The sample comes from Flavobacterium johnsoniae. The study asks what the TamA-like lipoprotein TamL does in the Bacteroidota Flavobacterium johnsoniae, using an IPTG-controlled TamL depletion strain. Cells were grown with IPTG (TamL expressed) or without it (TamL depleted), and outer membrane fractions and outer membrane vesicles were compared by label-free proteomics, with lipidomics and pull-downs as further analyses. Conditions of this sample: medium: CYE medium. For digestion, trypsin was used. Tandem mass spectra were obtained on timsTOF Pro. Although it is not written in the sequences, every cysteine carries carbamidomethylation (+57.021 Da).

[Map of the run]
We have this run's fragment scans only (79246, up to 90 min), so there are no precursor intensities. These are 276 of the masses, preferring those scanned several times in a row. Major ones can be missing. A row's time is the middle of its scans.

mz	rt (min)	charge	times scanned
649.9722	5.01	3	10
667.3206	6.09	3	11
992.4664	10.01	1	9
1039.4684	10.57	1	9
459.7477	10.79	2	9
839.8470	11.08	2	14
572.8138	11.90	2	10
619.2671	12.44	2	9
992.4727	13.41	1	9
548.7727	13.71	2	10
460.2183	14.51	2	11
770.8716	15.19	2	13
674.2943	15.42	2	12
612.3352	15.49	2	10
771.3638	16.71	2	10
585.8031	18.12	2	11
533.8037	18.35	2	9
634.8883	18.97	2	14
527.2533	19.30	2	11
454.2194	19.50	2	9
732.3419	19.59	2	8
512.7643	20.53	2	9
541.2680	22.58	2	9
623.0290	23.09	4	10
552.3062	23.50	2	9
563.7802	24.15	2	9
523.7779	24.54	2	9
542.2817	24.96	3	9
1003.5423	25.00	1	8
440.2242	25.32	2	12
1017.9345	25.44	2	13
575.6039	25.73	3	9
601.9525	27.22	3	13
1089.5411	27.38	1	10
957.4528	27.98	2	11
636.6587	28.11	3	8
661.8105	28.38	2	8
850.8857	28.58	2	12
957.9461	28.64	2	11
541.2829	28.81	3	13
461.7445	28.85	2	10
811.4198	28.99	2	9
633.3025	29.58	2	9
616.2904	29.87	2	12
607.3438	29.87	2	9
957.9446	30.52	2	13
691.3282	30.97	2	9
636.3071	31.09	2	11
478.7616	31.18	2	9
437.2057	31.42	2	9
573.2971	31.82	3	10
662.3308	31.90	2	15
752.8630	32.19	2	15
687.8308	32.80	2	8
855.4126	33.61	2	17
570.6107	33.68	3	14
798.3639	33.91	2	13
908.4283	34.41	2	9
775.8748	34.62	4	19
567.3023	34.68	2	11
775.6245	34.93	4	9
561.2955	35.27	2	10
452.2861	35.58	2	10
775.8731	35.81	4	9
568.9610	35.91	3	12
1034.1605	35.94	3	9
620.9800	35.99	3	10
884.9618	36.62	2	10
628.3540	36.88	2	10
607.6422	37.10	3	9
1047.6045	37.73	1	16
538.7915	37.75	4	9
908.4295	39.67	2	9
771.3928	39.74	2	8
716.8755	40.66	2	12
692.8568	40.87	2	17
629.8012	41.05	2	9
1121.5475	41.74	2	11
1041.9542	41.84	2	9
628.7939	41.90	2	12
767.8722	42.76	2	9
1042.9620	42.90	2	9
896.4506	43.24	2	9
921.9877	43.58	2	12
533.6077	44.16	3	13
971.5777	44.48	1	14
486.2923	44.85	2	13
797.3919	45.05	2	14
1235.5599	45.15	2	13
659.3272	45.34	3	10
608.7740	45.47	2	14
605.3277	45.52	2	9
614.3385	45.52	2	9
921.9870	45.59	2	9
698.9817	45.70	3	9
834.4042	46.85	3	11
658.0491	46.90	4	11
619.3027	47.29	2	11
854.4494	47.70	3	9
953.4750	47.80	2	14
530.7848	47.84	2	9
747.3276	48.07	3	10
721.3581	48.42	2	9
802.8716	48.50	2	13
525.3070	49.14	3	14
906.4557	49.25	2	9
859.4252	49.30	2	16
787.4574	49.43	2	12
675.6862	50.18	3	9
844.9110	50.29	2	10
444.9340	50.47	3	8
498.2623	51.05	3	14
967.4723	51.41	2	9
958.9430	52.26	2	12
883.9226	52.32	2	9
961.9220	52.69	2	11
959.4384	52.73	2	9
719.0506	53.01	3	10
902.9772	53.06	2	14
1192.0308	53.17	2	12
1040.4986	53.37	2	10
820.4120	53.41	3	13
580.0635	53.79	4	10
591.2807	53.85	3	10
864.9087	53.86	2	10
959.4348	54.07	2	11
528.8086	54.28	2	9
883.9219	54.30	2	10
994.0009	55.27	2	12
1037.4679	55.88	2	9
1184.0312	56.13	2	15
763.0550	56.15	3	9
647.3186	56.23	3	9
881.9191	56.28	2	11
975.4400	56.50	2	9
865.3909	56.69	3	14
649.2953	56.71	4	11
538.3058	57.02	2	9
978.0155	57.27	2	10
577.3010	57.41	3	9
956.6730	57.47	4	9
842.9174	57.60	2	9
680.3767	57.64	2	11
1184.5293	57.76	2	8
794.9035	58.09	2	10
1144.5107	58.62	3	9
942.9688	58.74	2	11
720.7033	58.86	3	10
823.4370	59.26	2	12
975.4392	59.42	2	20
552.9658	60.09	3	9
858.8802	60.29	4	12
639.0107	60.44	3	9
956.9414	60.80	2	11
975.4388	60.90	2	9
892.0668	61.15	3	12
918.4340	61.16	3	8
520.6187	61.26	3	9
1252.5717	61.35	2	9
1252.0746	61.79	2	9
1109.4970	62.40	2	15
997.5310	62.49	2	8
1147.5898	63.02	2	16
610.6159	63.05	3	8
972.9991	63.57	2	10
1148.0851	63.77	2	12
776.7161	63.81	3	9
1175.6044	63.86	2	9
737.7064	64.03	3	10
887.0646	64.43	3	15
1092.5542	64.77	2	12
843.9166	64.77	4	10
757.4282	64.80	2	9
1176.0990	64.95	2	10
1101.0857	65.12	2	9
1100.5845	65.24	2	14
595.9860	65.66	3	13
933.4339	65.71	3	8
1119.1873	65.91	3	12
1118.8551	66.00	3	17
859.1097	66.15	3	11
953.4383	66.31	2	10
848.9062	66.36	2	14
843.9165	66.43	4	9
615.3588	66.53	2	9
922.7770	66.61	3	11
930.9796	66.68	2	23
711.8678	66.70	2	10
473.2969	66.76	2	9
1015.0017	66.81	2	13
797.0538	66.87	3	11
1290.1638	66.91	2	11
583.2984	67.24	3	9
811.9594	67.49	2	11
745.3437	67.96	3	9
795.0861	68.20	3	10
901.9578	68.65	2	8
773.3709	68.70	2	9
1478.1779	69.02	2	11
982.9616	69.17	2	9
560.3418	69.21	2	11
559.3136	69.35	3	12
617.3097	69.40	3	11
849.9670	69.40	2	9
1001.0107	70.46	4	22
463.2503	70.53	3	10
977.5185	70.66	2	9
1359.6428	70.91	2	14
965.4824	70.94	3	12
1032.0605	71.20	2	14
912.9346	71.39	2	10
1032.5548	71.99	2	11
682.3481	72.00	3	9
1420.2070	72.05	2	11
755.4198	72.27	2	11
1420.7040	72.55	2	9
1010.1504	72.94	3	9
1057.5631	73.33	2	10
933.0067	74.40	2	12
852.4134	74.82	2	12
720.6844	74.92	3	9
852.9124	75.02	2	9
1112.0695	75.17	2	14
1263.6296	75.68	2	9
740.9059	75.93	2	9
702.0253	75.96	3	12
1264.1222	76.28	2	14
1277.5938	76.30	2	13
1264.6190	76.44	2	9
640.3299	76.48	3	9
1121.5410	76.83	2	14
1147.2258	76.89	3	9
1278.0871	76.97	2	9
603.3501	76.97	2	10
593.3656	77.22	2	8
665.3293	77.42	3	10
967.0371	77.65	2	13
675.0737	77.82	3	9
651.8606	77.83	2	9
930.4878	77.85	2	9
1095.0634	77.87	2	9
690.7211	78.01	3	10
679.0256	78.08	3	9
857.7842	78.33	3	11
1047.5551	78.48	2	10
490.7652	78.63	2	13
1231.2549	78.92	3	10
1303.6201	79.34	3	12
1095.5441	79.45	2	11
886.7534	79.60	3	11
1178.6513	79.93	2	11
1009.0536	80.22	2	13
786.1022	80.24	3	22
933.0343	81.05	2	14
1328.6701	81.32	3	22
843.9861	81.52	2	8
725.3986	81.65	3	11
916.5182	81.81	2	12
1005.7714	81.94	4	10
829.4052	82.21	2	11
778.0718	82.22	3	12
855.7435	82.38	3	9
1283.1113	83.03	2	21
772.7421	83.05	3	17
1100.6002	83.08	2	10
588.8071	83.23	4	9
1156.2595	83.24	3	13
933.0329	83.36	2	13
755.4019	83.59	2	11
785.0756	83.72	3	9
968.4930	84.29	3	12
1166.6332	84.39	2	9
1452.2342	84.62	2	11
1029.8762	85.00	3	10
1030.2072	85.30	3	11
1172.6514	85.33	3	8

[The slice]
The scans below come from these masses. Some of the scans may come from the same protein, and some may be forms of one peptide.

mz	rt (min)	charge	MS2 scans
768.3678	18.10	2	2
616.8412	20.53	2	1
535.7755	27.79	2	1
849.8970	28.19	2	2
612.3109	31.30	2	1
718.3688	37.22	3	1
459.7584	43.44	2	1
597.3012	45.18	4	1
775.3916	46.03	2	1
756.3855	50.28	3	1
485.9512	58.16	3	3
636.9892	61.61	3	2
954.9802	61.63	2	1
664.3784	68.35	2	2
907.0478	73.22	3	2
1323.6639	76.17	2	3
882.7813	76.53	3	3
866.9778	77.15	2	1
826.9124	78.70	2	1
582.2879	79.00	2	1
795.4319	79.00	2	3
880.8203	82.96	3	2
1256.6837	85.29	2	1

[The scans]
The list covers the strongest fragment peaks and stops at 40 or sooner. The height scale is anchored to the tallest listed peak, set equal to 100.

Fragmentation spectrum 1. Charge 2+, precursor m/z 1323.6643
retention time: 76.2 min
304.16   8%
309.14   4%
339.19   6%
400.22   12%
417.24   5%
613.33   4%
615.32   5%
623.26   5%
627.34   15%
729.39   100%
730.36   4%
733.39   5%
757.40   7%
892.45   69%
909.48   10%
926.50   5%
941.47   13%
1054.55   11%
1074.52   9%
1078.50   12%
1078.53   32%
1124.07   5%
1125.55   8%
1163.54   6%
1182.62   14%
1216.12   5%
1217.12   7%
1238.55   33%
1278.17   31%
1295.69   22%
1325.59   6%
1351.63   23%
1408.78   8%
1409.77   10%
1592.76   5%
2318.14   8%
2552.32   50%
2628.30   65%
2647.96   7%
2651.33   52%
Top hit: TNIAVQENALQILCGEYPNTIER
Conf.: 0.99
Source protein: RND efflux system, outer membrane lipoprotein, NodT family (Fjoh_3226, A5FEY6)
Fragment matches: 304.16 [y2]; 400.22 [b4]; 615.32 [y5-NH3]; 627.34 [b6]; 729.39 [y6]; 892.45 [y7]; 941.47 [b9]; 1054.55 [b10]; 1074.52 [y18^2]; 1078.53 [y9]; 1182.62 [b11]; 1216.12 [y21^2]; 1238.55 [y10]; 1295.69 [b12]; 1351.63 [y11]; 1408.78 [b13]; 1409.77 [b13 M+1]; 1592.76 [y13]; 2318.14 [y20]

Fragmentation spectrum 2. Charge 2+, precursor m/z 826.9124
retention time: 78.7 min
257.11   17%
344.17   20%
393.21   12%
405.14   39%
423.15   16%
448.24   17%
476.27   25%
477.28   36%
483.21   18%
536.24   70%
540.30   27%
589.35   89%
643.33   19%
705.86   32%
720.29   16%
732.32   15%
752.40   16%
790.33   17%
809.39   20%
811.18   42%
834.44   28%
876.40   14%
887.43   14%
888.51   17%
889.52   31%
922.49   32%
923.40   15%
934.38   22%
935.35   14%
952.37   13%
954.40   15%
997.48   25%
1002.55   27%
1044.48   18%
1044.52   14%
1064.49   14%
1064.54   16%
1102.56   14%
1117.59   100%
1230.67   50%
Top hit: DGSYLDNWILLSEK
Conf.: 0.90
Source protein: Uncharacterized protein (Fjoh_2067, A5FI73)
Fragment matches: 405.14 [b4-H2O]; 423.15 [b4]; 476.27 [y4]; 536.24 [b5]; 589.35 [y5]; 888.51 [y7]; 1002.55 [y8]; 1064.49 [b9]; 1117.59 [y9]; 1230.67 [y10]

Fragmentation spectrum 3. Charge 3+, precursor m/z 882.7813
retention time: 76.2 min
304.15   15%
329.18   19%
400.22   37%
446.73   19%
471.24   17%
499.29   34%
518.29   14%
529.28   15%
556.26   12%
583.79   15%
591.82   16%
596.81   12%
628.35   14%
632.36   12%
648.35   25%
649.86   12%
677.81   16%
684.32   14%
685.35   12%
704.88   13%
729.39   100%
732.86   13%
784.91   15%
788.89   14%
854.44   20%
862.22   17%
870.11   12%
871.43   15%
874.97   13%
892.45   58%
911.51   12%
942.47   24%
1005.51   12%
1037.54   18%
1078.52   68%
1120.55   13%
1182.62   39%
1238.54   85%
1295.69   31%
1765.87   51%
The same neutral mass as scan 1, in a different charge state and at about the same time. The peaks in common include scan 1's b4, b11, b12, y6, y7, y9 and y10.
Top hit: TNIAVQENALQILCGEYPNTIER
Conf.: 0.90
Source protein: RND efflux system, outer membrane lipoprotein, NodT family (Fjoh_3226, A5FEY6)
Fragment matches: 329.18 [b3]; 400.22 [b4]; 446.73 [y7^2]; 499.29 [b5]; 518.29 [y4]; 729.39 [y6]; 732.86 [y12^2]; 892.45 [y7]; 1037.54 [b10-NH3]; 1078.52 [y9]; 1182.62 [b11]; 1238.54 [y10]; 1295.69 [b12]

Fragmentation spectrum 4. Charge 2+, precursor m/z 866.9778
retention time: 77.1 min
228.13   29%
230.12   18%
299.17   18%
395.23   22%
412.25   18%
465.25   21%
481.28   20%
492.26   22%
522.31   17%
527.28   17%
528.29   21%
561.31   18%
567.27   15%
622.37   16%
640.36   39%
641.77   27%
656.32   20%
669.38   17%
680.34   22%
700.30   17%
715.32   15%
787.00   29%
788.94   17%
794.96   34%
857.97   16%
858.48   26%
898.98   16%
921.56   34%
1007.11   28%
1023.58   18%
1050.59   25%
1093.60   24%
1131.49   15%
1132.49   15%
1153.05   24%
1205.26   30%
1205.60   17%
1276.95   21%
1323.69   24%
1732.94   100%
Top hit: LNALDLGDATNYIVLK
Conf.: 0.90
Source protein: Uncharacterized protein (Fjoh_2067, A5FI73)
Fragment matches: 228.13 [b2]; 299.17 [b3]; 395.23 [b4-NH3]; 412.25 [b4]; 527.28 [b5]; 640.36 [b6]; 857.97 [precursor-H2O^2]; 858.48 [precursor-NH3^2]; 921.56 [y8]; 1093.60 [y10]; 1732.94 [precursor]

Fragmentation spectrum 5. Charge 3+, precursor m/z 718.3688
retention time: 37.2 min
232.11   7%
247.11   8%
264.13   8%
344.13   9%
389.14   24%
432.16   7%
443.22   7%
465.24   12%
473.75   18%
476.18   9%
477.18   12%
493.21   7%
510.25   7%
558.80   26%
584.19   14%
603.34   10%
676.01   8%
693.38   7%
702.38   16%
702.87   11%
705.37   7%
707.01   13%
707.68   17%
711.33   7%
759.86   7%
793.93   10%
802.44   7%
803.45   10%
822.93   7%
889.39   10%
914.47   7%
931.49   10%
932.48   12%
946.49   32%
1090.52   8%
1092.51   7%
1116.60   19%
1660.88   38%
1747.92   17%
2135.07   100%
Top hit: QYNSGSISSLAVNQTEAQKK
Conf.: 0.90
Source protein: RND efflux system, outer membrane lipoprotein, NodT family (Fjoh_3226, A5FEY6)
Fragment matches: 389.14 [b3-NH3]; 465.24 [y8-NH3^2]; 473.75 [y8^2]; 476.18 [b4-NH3]; 493.21 [b4]; 558.80 [y10^2]; 603.34 [y5]; 693.38 [y13-H2O^2]; 702.38 [y13^2]; 793.93 [y15-NH3^2]; 802.44 [y15^2]; 931.49 [y18^2]; 946.49 [y8]; 1090.52 [b11-H2O]; 1116.60 [y10]; 1660.88 [y16]; 1747.92 [y17]

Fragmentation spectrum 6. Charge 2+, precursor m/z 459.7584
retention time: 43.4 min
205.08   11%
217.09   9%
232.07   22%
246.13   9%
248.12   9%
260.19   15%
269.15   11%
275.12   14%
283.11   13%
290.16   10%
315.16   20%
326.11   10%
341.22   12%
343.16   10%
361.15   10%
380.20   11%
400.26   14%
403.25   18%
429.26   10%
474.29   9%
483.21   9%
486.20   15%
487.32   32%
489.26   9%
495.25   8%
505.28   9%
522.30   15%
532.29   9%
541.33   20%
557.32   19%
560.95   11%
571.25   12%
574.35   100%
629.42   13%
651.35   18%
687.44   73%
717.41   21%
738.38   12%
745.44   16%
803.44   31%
Top hit: ACISNLIK
Conf.: 0.98
Source protein: Uncharacterized conserved protein UCP028846 (Fjoh_2716, A5FGD5)
Fragment matches: 232.07 [b2]; 260.19 [y2]; 315.16 [int(ISN)]; 487.32 [y4]; 557.32 [y5-NH3]; 574.35 [y5]; 687.44 [y6]

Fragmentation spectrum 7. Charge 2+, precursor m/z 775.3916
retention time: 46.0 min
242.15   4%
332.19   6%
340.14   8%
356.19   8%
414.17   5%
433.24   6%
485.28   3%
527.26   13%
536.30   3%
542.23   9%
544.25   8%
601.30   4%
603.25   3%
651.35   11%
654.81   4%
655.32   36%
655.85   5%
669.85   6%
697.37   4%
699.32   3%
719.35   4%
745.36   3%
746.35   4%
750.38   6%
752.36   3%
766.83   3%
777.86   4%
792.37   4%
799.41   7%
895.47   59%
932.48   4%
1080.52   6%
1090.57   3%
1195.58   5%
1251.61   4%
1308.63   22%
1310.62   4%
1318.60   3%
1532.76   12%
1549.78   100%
Top hit: IQGGGGGQPFFATAGGK
Conf.: 0.99
Source protein: Alanine--tRNA ligase (alaS, A5FIP9)
Fragment matches: 242.15 [b2]; 356.19 [b4]; 433.24 [y5]; 527.26 [b7]; 651.35 [y7]; 654.81 [y15^2]; 655.32 [b8]; 752.36 [b9]; 895.47 [y9]; 1251.61 [y14]; 1308.63 [y15]; 1549.78 [precursor]

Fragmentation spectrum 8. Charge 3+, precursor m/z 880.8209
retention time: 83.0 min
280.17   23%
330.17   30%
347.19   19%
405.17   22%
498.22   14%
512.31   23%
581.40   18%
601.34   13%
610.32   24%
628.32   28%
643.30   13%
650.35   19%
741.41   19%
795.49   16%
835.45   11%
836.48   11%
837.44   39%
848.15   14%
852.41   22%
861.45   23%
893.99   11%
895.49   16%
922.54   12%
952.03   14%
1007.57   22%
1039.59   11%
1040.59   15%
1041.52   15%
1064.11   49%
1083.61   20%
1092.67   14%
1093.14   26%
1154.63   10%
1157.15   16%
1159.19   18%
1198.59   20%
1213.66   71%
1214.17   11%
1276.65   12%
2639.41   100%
Top hit: TLDQGLILLDAVILNNTGDTIDGKK
Conf.: 0.90
Source protein: Alanine--tRNA ligase (alaS, A5FIP9)
Fragment matches: 330.17 [b3]; 498.22 [b5-NH3]; 610.32 [b6-H2O]; 628.32 [b6]; 741.41 [b7]; 836.48 [b8-H2O]; 837.44 [y16^2]; 893.99 [y17^2]; 1083.61 [y21-NH3^2]; 1213.66 [y23^2]

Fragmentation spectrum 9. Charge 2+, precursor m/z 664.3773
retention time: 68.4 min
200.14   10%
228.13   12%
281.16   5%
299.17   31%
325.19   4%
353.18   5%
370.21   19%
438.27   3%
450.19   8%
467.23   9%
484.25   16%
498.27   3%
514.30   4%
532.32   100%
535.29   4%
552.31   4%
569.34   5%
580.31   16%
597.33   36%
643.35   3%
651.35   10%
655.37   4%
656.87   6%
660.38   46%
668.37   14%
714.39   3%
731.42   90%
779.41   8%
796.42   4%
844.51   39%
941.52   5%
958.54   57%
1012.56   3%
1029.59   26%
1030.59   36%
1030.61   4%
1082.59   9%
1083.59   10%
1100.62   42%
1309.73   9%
Top hit: NIAANLAQPIFR
Conf.: 0.99
Source protein: RND efflux system, outer membrane lipoprotein, NodT family (Fjoh_3226, A5FEY6)
Fragment matches: 200.14 [a2]; 228.13 [b2]; 281.16 [b3-H2O]; 299.17 [b3]; 353.18 [b4-NH3]; 370.21 [b4]; 467.23 [b5-NH3]; 484.25 [b5]; 532.32 [y4]; 569.34 [a6]; 580.31 [b6-NH3]; 597.33 [b6]; 643.35 [y5-NH3]; 651.35 [b7-NH3]; 655.37 [precursor-H2O^2]; 660.38 [y5]; 668.37 [b7]; 714.39 [y6-NH3]; 731.42 [y6]; 779.41 [b8-NH3]; 796.42 [b8]; 844.51 [y7]; 941.52 [y8-NH3]; 958.54 [y8]; 1012.56 [y9-NH3]; 1029.59 [y9]; 1083.59 [y10-NH3]; 1100.62 [y10]

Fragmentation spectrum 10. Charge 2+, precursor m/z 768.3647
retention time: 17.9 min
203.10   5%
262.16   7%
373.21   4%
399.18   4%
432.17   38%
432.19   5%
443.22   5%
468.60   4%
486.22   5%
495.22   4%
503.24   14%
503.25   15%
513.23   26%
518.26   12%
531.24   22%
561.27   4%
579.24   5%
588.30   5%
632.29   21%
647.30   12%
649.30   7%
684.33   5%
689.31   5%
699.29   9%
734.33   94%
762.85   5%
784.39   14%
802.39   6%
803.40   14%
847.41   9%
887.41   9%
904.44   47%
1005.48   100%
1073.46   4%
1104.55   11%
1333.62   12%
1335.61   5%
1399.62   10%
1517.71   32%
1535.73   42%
Top hit: TTNDVTGISEEQNK
Conf.: 0.99
Source protein: Alanine--tRNA ligase (alaS, A5FIP9)
Fragment matches: 203.10 [b2]; 432.17 [b4]; 503.25 [y9^2]; 513.23 [b5-H2O]; 518.26 [y4]; 531.24 [b5]; 632.29 [b6]; 647.30 [y5]; 689.31 [b7]; 734.33 [y6]; 784.39 [b8-H2O]; 802.39 [b8]; 847.41 [y7]; 887.41 [y8-NH3]; 904.44 [y8]; 1005.48 [y9]; 1104.55 [y10]; 1333.62 [y12]

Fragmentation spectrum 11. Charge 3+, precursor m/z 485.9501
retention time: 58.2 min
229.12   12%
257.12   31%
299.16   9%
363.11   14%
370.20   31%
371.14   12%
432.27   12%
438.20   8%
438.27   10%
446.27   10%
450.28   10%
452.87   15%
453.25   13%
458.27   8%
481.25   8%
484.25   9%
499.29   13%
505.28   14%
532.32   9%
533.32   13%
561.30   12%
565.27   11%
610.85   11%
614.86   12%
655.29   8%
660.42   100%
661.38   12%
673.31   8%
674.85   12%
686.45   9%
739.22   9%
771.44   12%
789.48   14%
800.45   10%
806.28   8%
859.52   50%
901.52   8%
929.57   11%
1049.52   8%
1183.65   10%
Compared with scan 9, this peptide measures about 128.09 Da heavier. Recurring here: scan 9's b4 and b5. Shifted by that mass: scan 9's y4 to 660.42 (y5 here), y6 to 859.52 (y7 here).
Top hit: NIAANLAQPIFRK
Conf.: 0.99
Source protein: RND efflux system, outer membrane lipoprotein, NodT family (Fjoh_3226, A5FEY6)
Fragment matches: 370.20 [b4]; 450.28 [y3]; 484.25 [b5]; 614.86 [y11^2]; 660.42 [y5]; 771.44 [y6-NH3]; 859.52 [y7]

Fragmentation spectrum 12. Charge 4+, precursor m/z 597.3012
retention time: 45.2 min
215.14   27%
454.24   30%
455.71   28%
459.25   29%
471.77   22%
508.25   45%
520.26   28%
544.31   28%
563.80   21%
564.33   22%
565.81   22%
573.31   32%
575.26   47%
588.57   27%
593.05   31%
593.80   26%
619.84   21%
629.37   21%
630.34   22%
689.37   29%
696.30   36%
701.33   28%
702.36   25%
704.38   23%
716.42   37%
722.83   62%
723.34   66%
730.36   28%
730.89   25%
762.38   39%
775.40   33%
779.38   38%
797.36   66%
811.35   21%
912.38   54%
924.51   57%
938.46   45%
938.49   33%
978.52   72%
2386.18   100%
Top hit: KADGSLEKLPAQHVDTGMGFER
Conf.: 0.90
Source protein: Alanine--tRNA ligase (alaS, A5FIP9)
Fragment matches: 459.25 [b13^3]; 471.77 [b9^2]; 508.25 [y4]; 593.05 [precursor-NH3^4]; 619.84 [b12^2]; 696.30 [y6]; 722.83 [y13^2]; 723.34 [y13^2 M+1]; 779.38 [y14^2]; 797.36 [y7]; 912.38 [y8]; 924.51 [b9-H2O]; 2386.18 [precursor]

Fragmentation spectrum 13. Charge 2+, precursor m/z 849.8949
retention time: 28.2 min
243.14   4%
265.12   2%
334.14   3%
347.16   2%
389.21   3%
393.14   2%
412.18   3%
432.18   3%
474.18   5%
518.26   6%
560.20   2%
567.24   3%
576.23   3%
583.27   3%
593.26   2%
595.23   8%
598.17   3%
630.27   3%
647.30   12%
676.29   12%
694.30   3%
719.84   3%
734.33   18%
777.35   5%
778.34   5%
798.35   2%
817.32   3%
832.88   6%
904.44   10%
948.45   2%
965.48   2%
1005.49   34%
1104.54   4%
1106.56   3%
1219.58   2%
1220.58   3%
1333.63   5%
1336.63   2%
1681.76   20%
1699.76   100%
Relative to scan 10, the neutral mass is about 163.06 Da heavier. The peaks in common include scan 10's y4, y5, y6, y8, y9, y10 and y12. Moved by the same mass: scan 10's b4 to 595.23 (b5 here), b5 to 694.30 (b6 here).
Top hit: YTTNDVTGISEEQNK
Conf.: 0.99
Source protein: Alanine--tRNA ligase (alaS, A5FIP9)
Fragment matches: 243.14 [y2-H2O]; 265.12 [b2]; 389.21 [y3]; 474.18 [int(SEEQ)]; 518.26 [y4]; 567.24 [a5]; 595.23 [b5]; 630.27 [y5-NH3]; 647.30 [y5]; 676.29 [b6-H2O]; 694.30 [b6]; 734.33 [y6]; 777.35 [b7-H2O]; 778.34 [b7-NH3]; 904.44 [y8]; 1005.49 [y9]; 1104.54 [y10]; 1219.58 [y11]; 1220.58 [y11 M+1]; 1333.63 [y12]

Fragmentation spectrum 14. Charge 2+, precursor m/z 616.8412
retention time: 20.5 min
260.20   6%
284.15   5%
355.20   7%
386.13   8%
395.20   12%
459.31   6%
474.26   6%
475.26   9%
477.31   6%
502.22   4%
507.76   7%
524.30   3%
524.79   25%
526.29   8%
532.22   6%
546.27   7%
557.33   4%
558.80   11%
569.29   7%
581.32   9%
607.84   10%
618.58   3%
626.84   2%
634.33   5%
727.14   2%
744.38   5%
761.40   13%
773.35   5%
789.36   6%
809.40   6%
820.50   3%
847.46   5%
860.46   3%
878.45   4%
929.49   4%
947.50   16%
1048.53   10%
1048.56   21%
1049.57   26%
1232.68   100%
Top hit: AITSVDEKEIK
Conf.: 0.99
Source protein: Uncharacterized conserved protein UCP028846 (Fjoh_2716, A5FGD5)
Fragment matches: 260.20 [y2]; 355.20 [b4-H2O]; 474.26 [y8^2]; 524.79 [y9^2]; 569.29 [b6-H2O]; 581.32 [y10^2]; 607.84 [precursor-H2O^2]; 744.38 [y6-NH3]; 761.40 [y6]; 860.46 [y7]; 929.49 [y8-H2O]; 947.50 [y8]; 1048.56 [y9]; 1049.57 [y9 M+1]

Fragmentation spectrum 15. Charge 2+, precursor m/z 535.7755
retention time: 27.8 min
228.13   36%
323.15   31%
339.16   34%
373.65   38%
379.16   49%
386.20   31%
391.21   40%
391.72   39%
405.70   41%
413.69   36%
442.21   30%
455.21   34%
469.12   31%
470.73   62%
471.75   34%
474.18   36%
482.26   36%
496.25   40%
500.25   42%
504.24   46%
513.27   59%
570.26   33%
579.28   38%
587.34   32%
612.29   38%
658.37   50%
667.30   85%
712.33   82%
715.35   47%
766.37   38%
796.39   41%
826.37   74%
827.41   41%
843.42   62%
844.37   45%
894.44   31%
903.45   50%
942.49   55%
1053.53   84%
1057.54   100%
Top hit: QVDLNPEGAK
Conf.: 0.90
Source protein: Alanine--tRNA ligase (alaS, A5FIP9)
Fragment matches: 386.20 [y4-H2O]; 471.75 [y9^2]; 796.39 [b7]; 843.42 [y8]; 942.49 [y9]

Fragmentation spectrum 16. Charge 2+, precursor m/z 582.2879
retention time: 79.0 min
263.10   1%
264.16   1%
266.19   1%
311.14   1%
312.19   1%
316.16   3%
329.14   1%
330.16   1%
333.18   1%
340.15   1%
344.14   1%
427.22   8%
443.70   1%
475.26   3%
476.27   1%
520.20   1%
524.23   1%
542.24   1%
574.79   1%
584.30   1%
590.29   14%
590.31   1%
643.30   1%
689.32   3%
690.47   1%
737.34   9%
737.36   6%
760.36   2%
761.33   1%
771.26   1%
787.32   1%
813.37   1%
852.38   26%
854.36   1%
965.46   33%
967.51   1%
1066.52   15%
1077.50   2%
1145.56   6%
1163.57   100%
Top hit: PTLDFDAAASR
Conf.: 0.99
Source protein: RND efflux system, outer membrane lipoprotein, NodT family (Fjoh_3226, A5FEY6)
Fragment matches: 263.10 [int(DF)]; 312.19 [b3]; 316.16 [y3-NH3]; 329.14 [int(DAAA)]; 333.18 [y3]; 427.22 [b4]; 475.26 [y5]; 590.29 [y6]; 689.32 [b6]; 737.36 [y7]; 760.36 [b7]; 813.37 [b8-H2O]; 852.38 [y8]; 965.46 [y9]; 1066.52 [y10]; 1163.57 [precursor]

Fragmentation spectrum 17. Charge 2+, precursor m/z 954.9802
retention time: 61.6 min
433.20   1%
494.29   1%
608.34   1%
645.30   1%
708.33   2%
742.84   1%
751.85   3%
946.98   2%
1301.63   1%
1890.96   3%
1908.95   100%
Top hit: ALCSNVIREEENSFLK
Conf.: 0.90
Source protein: Alanine--tRNA ligase (alaS, A5FIP9)
Fragment matches: 494.29 [y4]; 608.34 [y5]; 645.30 [b6]; 708.33 [b12^2]; 742.84 [b13-H2O^2]; 751.85 [b13^2]; 1301.63 [b11]; 1908.95 [precursor]

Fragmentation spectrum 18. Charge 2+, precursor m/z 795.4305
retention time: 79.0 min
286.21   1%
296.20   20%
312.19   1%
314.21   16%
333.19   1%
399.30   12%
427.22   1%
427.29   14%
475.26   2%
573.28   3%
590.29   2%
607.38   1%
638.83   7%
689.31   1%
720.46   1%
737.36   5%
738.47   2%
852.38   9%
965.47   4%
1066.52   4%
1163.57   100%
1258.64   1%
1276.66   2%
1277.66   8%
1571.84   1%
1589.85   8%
Compared with scan 16, this peptide measures about 426.29 Da heavier. Shared peaks include scan 16's y3, y5, y6, y7, y8, y9 and y10. Moved by the same mass: scan 16's b3 to 738.47 (b7 here).
Top hit: LSLLPTLDFDAAASR
Conf.: 0.99
Source protein: RND efflux system, outer membrane lipoprotein, NodT family (Fjoh_3226, A5FEY6)
Fragment matches: 286.21 [a3]; 296.20 [b3-H2O]; 312.19 [int(LPT)]; 314.21 [b3]; 333.19 [y3]; 399.30 [a4]; 427.22 [int(PTLD)]; 427.29 [b4]; 475.26 [y5]; 573.28 [y11-H2O^2]; 590.29 [y6]; 607.38 [b6-H2O]; 638.83 [y12^2]; 689.31 [int(PTLDFD)]; 720.46 [b7-H2O]; 737.36 [y7]; 738.47 [b7]; 852.38 [y8]; 965.47 [y9]; 1066.52 [y10]; 1163.57 [y11]; 1258.64 [y12-H2O]; 1276.66 [y12]; 1589.85 [precursor]

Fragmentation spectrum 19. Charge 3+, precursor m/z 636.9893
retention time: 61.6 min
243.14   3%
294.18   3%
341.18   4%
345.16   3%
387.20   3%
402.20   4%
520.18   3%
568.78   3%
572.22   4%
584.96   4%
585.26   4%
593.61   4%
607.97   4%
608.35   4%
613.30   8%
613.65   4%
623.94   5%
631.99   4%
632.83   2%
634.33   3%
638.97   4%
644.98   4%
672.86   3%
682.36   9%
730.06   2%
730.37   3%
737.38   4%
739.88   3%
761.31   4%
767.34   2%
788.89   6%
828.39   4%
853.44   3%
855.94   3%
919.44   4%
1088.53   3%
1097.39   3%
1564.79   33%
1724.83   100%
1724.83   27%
Top hit: ALCSNVIREEENSFLK
Conf.: 0.90
Source protein: Alanine--tRNA ligase (alaS, A5FIP9)
Fragment matches: 345.16 [b3]; 608.35 [y5]; 613.30 [y15^3]; 632.83 [y10^2]; 682.36 [y11^2]; 730.37 [y12-H2O^2]; 737.38 [y6]; 919.44 [y15^2]; 1564.79 [y13]; 1724.83 [y14]

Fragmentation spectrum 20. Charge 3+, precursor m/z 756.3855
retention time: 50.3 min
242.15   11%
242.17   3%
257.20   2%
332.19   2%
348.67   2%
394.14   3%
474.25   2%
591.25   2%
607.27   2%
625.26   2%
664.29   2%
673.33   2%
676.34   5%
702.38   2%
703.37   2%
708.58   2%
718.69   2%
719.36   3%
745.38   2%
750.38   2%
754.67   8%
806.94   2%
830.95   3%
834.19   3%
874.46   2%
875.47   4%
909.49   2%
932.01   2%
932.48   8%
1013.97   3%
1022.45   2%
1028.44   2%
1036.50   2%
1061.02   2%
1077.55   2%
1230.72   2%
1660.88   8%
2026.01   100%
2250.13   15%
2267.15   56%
Against scan 5, this peptide measures about 114.05 Da heavier. The peaks in common include scan 5's y13^2 and y16. Shifted by that mass: that scan's b4 to 607.27 (b5 here).
Top hit: LQYN[Deamidated]SGSISSLAVNQTEAQKK
Conf.: 0.85
Source protein: RND efflux system, outer membrane lipoprotein, NodT family (Fjoh_3226, A5FEY6)
Fragment matches: 242.15 [b2]; 257.20 [y2-H2O]; 607.27 [b5]; 664.29 [b6]; 702.38 [y13^2]; 718.69 [y20^3]; 750.38 [precursor-H2O^3]; 830.95 [y16^2]; 874.46 [y17^2]; 1061.02 [b20^2]; 1660.88 [y16]; 2026.01 [y19]; 2267.15 [precursor]

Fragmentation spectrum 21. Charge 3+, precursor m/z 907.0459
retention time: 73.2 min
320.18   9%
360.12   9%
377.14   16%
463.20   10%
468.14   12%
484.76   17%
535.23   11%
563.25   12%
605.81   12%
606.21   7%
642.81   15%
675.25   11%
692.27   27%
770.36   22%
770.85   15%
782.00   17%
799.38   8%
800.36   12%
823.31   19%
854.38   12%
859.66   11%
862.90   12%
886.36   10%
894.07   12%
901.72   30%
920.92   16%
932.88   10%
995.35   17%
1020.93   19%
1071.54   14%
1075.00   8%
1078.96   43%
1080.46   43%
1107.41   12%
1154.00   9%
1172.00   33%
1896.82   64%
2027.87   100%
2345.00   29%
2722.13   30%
Top hit: DNFWEMGDQGPCGPCSEIHVDLR
Conf.: 0.90
Source protein: Alanine--tRNA ligase (alaS, A5FIP9)
Fragment matches: 320.18 [y5^2]; 360.12 [b3-NH3]; 377.14 [b3]; 463.20 [int(FWE)]; 484.76 [y8^2]; 675.25 [b5-NH3]; 692.27 [b5]; 770.36 [y13^2]; 823.31 [b6]; 854.38 [y15-NH3^2]; 862.90 [y15^2]; 995.35 [b8]; 1078.96 [y19^2]; 1172.00 [y20^2]; 1896.82 [y17]; 2027.87 [y18]

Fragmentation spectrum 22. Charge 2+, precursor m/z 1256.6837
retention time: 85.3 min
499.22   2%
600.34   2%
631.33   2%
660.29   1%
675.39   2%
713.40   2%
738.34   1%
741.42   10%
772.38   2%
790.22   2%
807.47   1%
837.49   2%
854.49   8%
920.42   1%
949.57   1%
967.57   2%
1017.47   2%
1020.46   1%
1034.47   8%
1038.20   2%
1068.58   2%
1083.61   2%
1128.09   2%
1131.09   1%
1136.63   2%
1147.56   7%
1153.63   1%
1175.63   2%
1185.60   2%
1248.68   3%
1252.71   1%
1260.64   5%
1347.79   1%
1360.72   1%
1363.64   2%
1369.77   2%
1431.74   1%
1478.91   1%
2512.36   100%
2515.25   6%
Top hit: TLDQGLILLDAVILNNTGDTIDGK
Conf.: 0.90
Source protein: Alanine--tRNA ligase (alaS, A5FIP9)
Fragment matches: 741.42 [b7]; 837.49 [b8-NH3]; 854.49 [b8]; 920.42 [y9]; 949.57 [b9-H2O]; 967.57 [b9]; 1034.47 [y10]; 1083.61 [y21-NH3^2]; 1136.63 [b11-NH3]; 1147.56 [y11]; 1153.63 [b11]; 1252.71 [b12]; 1260.64 [y12]; 1347.79 [b13-H2O]; 1478.91 [b14]

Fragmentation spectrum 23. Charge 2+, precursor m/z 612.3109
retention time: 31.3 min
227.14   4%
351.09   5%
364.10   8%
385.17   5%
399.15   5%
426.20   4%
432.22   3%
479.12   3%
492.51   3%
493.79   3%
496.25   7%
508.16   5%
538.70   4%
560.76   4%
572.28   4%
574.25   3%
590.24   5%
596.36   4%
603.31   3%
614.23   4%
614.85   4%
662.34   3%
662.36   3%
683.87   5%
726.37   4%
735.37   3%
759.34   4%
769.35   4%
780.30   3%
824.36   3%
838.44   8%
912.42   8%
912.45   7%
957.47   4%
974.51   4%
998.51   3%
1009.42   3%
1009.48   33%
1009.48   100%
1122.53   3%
Top hit: LTPGETFETTK
Conf.: 0.90
Source protein: Uncharacterized protein (Fjoh_2067, A5FI73)
Fragment matches: 496.25 [y9-H2O^2]; 603.31 [precursor-H2O^2]; 726.37 [y6]; 912.42 [y8]; 1009.48 [y9]

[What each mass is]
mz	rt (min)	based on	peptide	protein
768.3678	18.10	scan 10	TTNDVTGISEEQNK	alaS
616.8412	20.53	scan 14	AITSVDEKEIK	Uncharacterized conserved protein UCP028846 (A5FGD5)
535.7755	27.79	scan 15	QVDLNPEGAK	alaS
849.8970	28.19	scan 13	YTTNDVTGISEEQNK	alaS
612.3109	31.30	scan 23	LTPGETFETTK	Uncharacterized protein (A5FI73)
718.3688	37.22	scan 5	QYNSGSISSLAVNQTEAQKK	RND efflux system, outer membrane lipoprotein, NodT family (A5FEY6)
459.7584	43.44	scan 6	ACISNLIK	Uncharacterized conserved protein UCP028846 (A5FGD5)
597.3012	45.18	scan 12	KADGSLEKLPAQHVDTGMGFER	alaS
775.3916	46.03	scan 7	IQGGGGGQPFFATAGGK	alaS
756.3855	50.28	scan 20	LQYN[Deamidated]SGSISSLAVNQTEAQKK	RND efflux system, outer membrane lipoprotein, NodT family (A5FEY6)
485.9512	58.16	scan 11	NIAANLAQPIFRK	RND efflux system, outer membrane lipoprotein, NodT family (A5FEY6)
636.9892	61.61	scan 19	ALCSNVIREEENSFLK	alaS
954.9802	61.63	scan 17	ALCSNVIREEENSFLK	alaS
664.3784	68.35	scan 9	NIAANLAQPIFR	RND efflux system, outer membrane lipoprotein, NodT family (A5FEY6)
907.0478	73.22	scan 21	DNFWEMGDQGPCGPCSEIHVDLR	alaS
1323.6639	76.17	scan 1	TNIAVQENALQILCGEYPNTIER	RND efflux system, outer membrane lipoprotein, NodT family (A5FEY6)
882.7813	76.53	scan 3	TNIAVQENALQILCGEYPNTIER	RND efflux system, outer membrane lipoprotein, NodT family (A5FEY6)
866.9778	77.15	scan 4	LNALDLGDATNYIVLK	Uncharacterized protein (A5FI73)
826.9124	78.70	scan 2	DGSYLDNWILLSEK	Uncharacterized protein (A5FI73)
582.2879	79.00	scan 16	PTLDFDAAASR	RND efflux system, outer membrane lipoprotein, NodT family (A5FEY6)
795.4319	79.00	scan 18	LSLLPTLDFDAAASR	RND efflux system, outer membrane lipoprotein, NodT family (A5FEY6)
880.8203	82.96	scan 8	TLDQGLILLDAVILNNTGDTIDGKK	alaS
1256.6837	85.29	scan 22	TLDQGLILLDAVILNNTGDTIDGK	alaS

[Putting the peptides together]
- Scans 1, 3, 5, 9, 11, 16, 18 and 20: 7 peptides of RND efflux system, outer membrane lipoprotein, NodT family (Fjoh_3226, A5FEY6). These scans cover residues 94-108, 211-231, 242-264 and 343-355 of its 469 residues.
- Scans 2, 4 and 23: 3 peptides of Uncharacterized protein (Fjoh_2067, A5FI73). These scans cover residues 731-746, 786-799 and 1048-1058 of its 1166 residues.
- Scans 6 and 14: 2 peptides of Uncharacterized conserved protein UCP028846 (Fjoh_2716, A5FGD5). These scans cover residues 417-435 of its 487 residues.
- Scans 7, 8, 10, 12, 13, 15, 17, 19, 21 and 22: 9 peptides of Alanine--tRNA ligase (alaS, A5FIP9). These scans cover residues 163-185, 220-241, 273-287, 366-406, 783-792 and 846-862 of its 879 residues.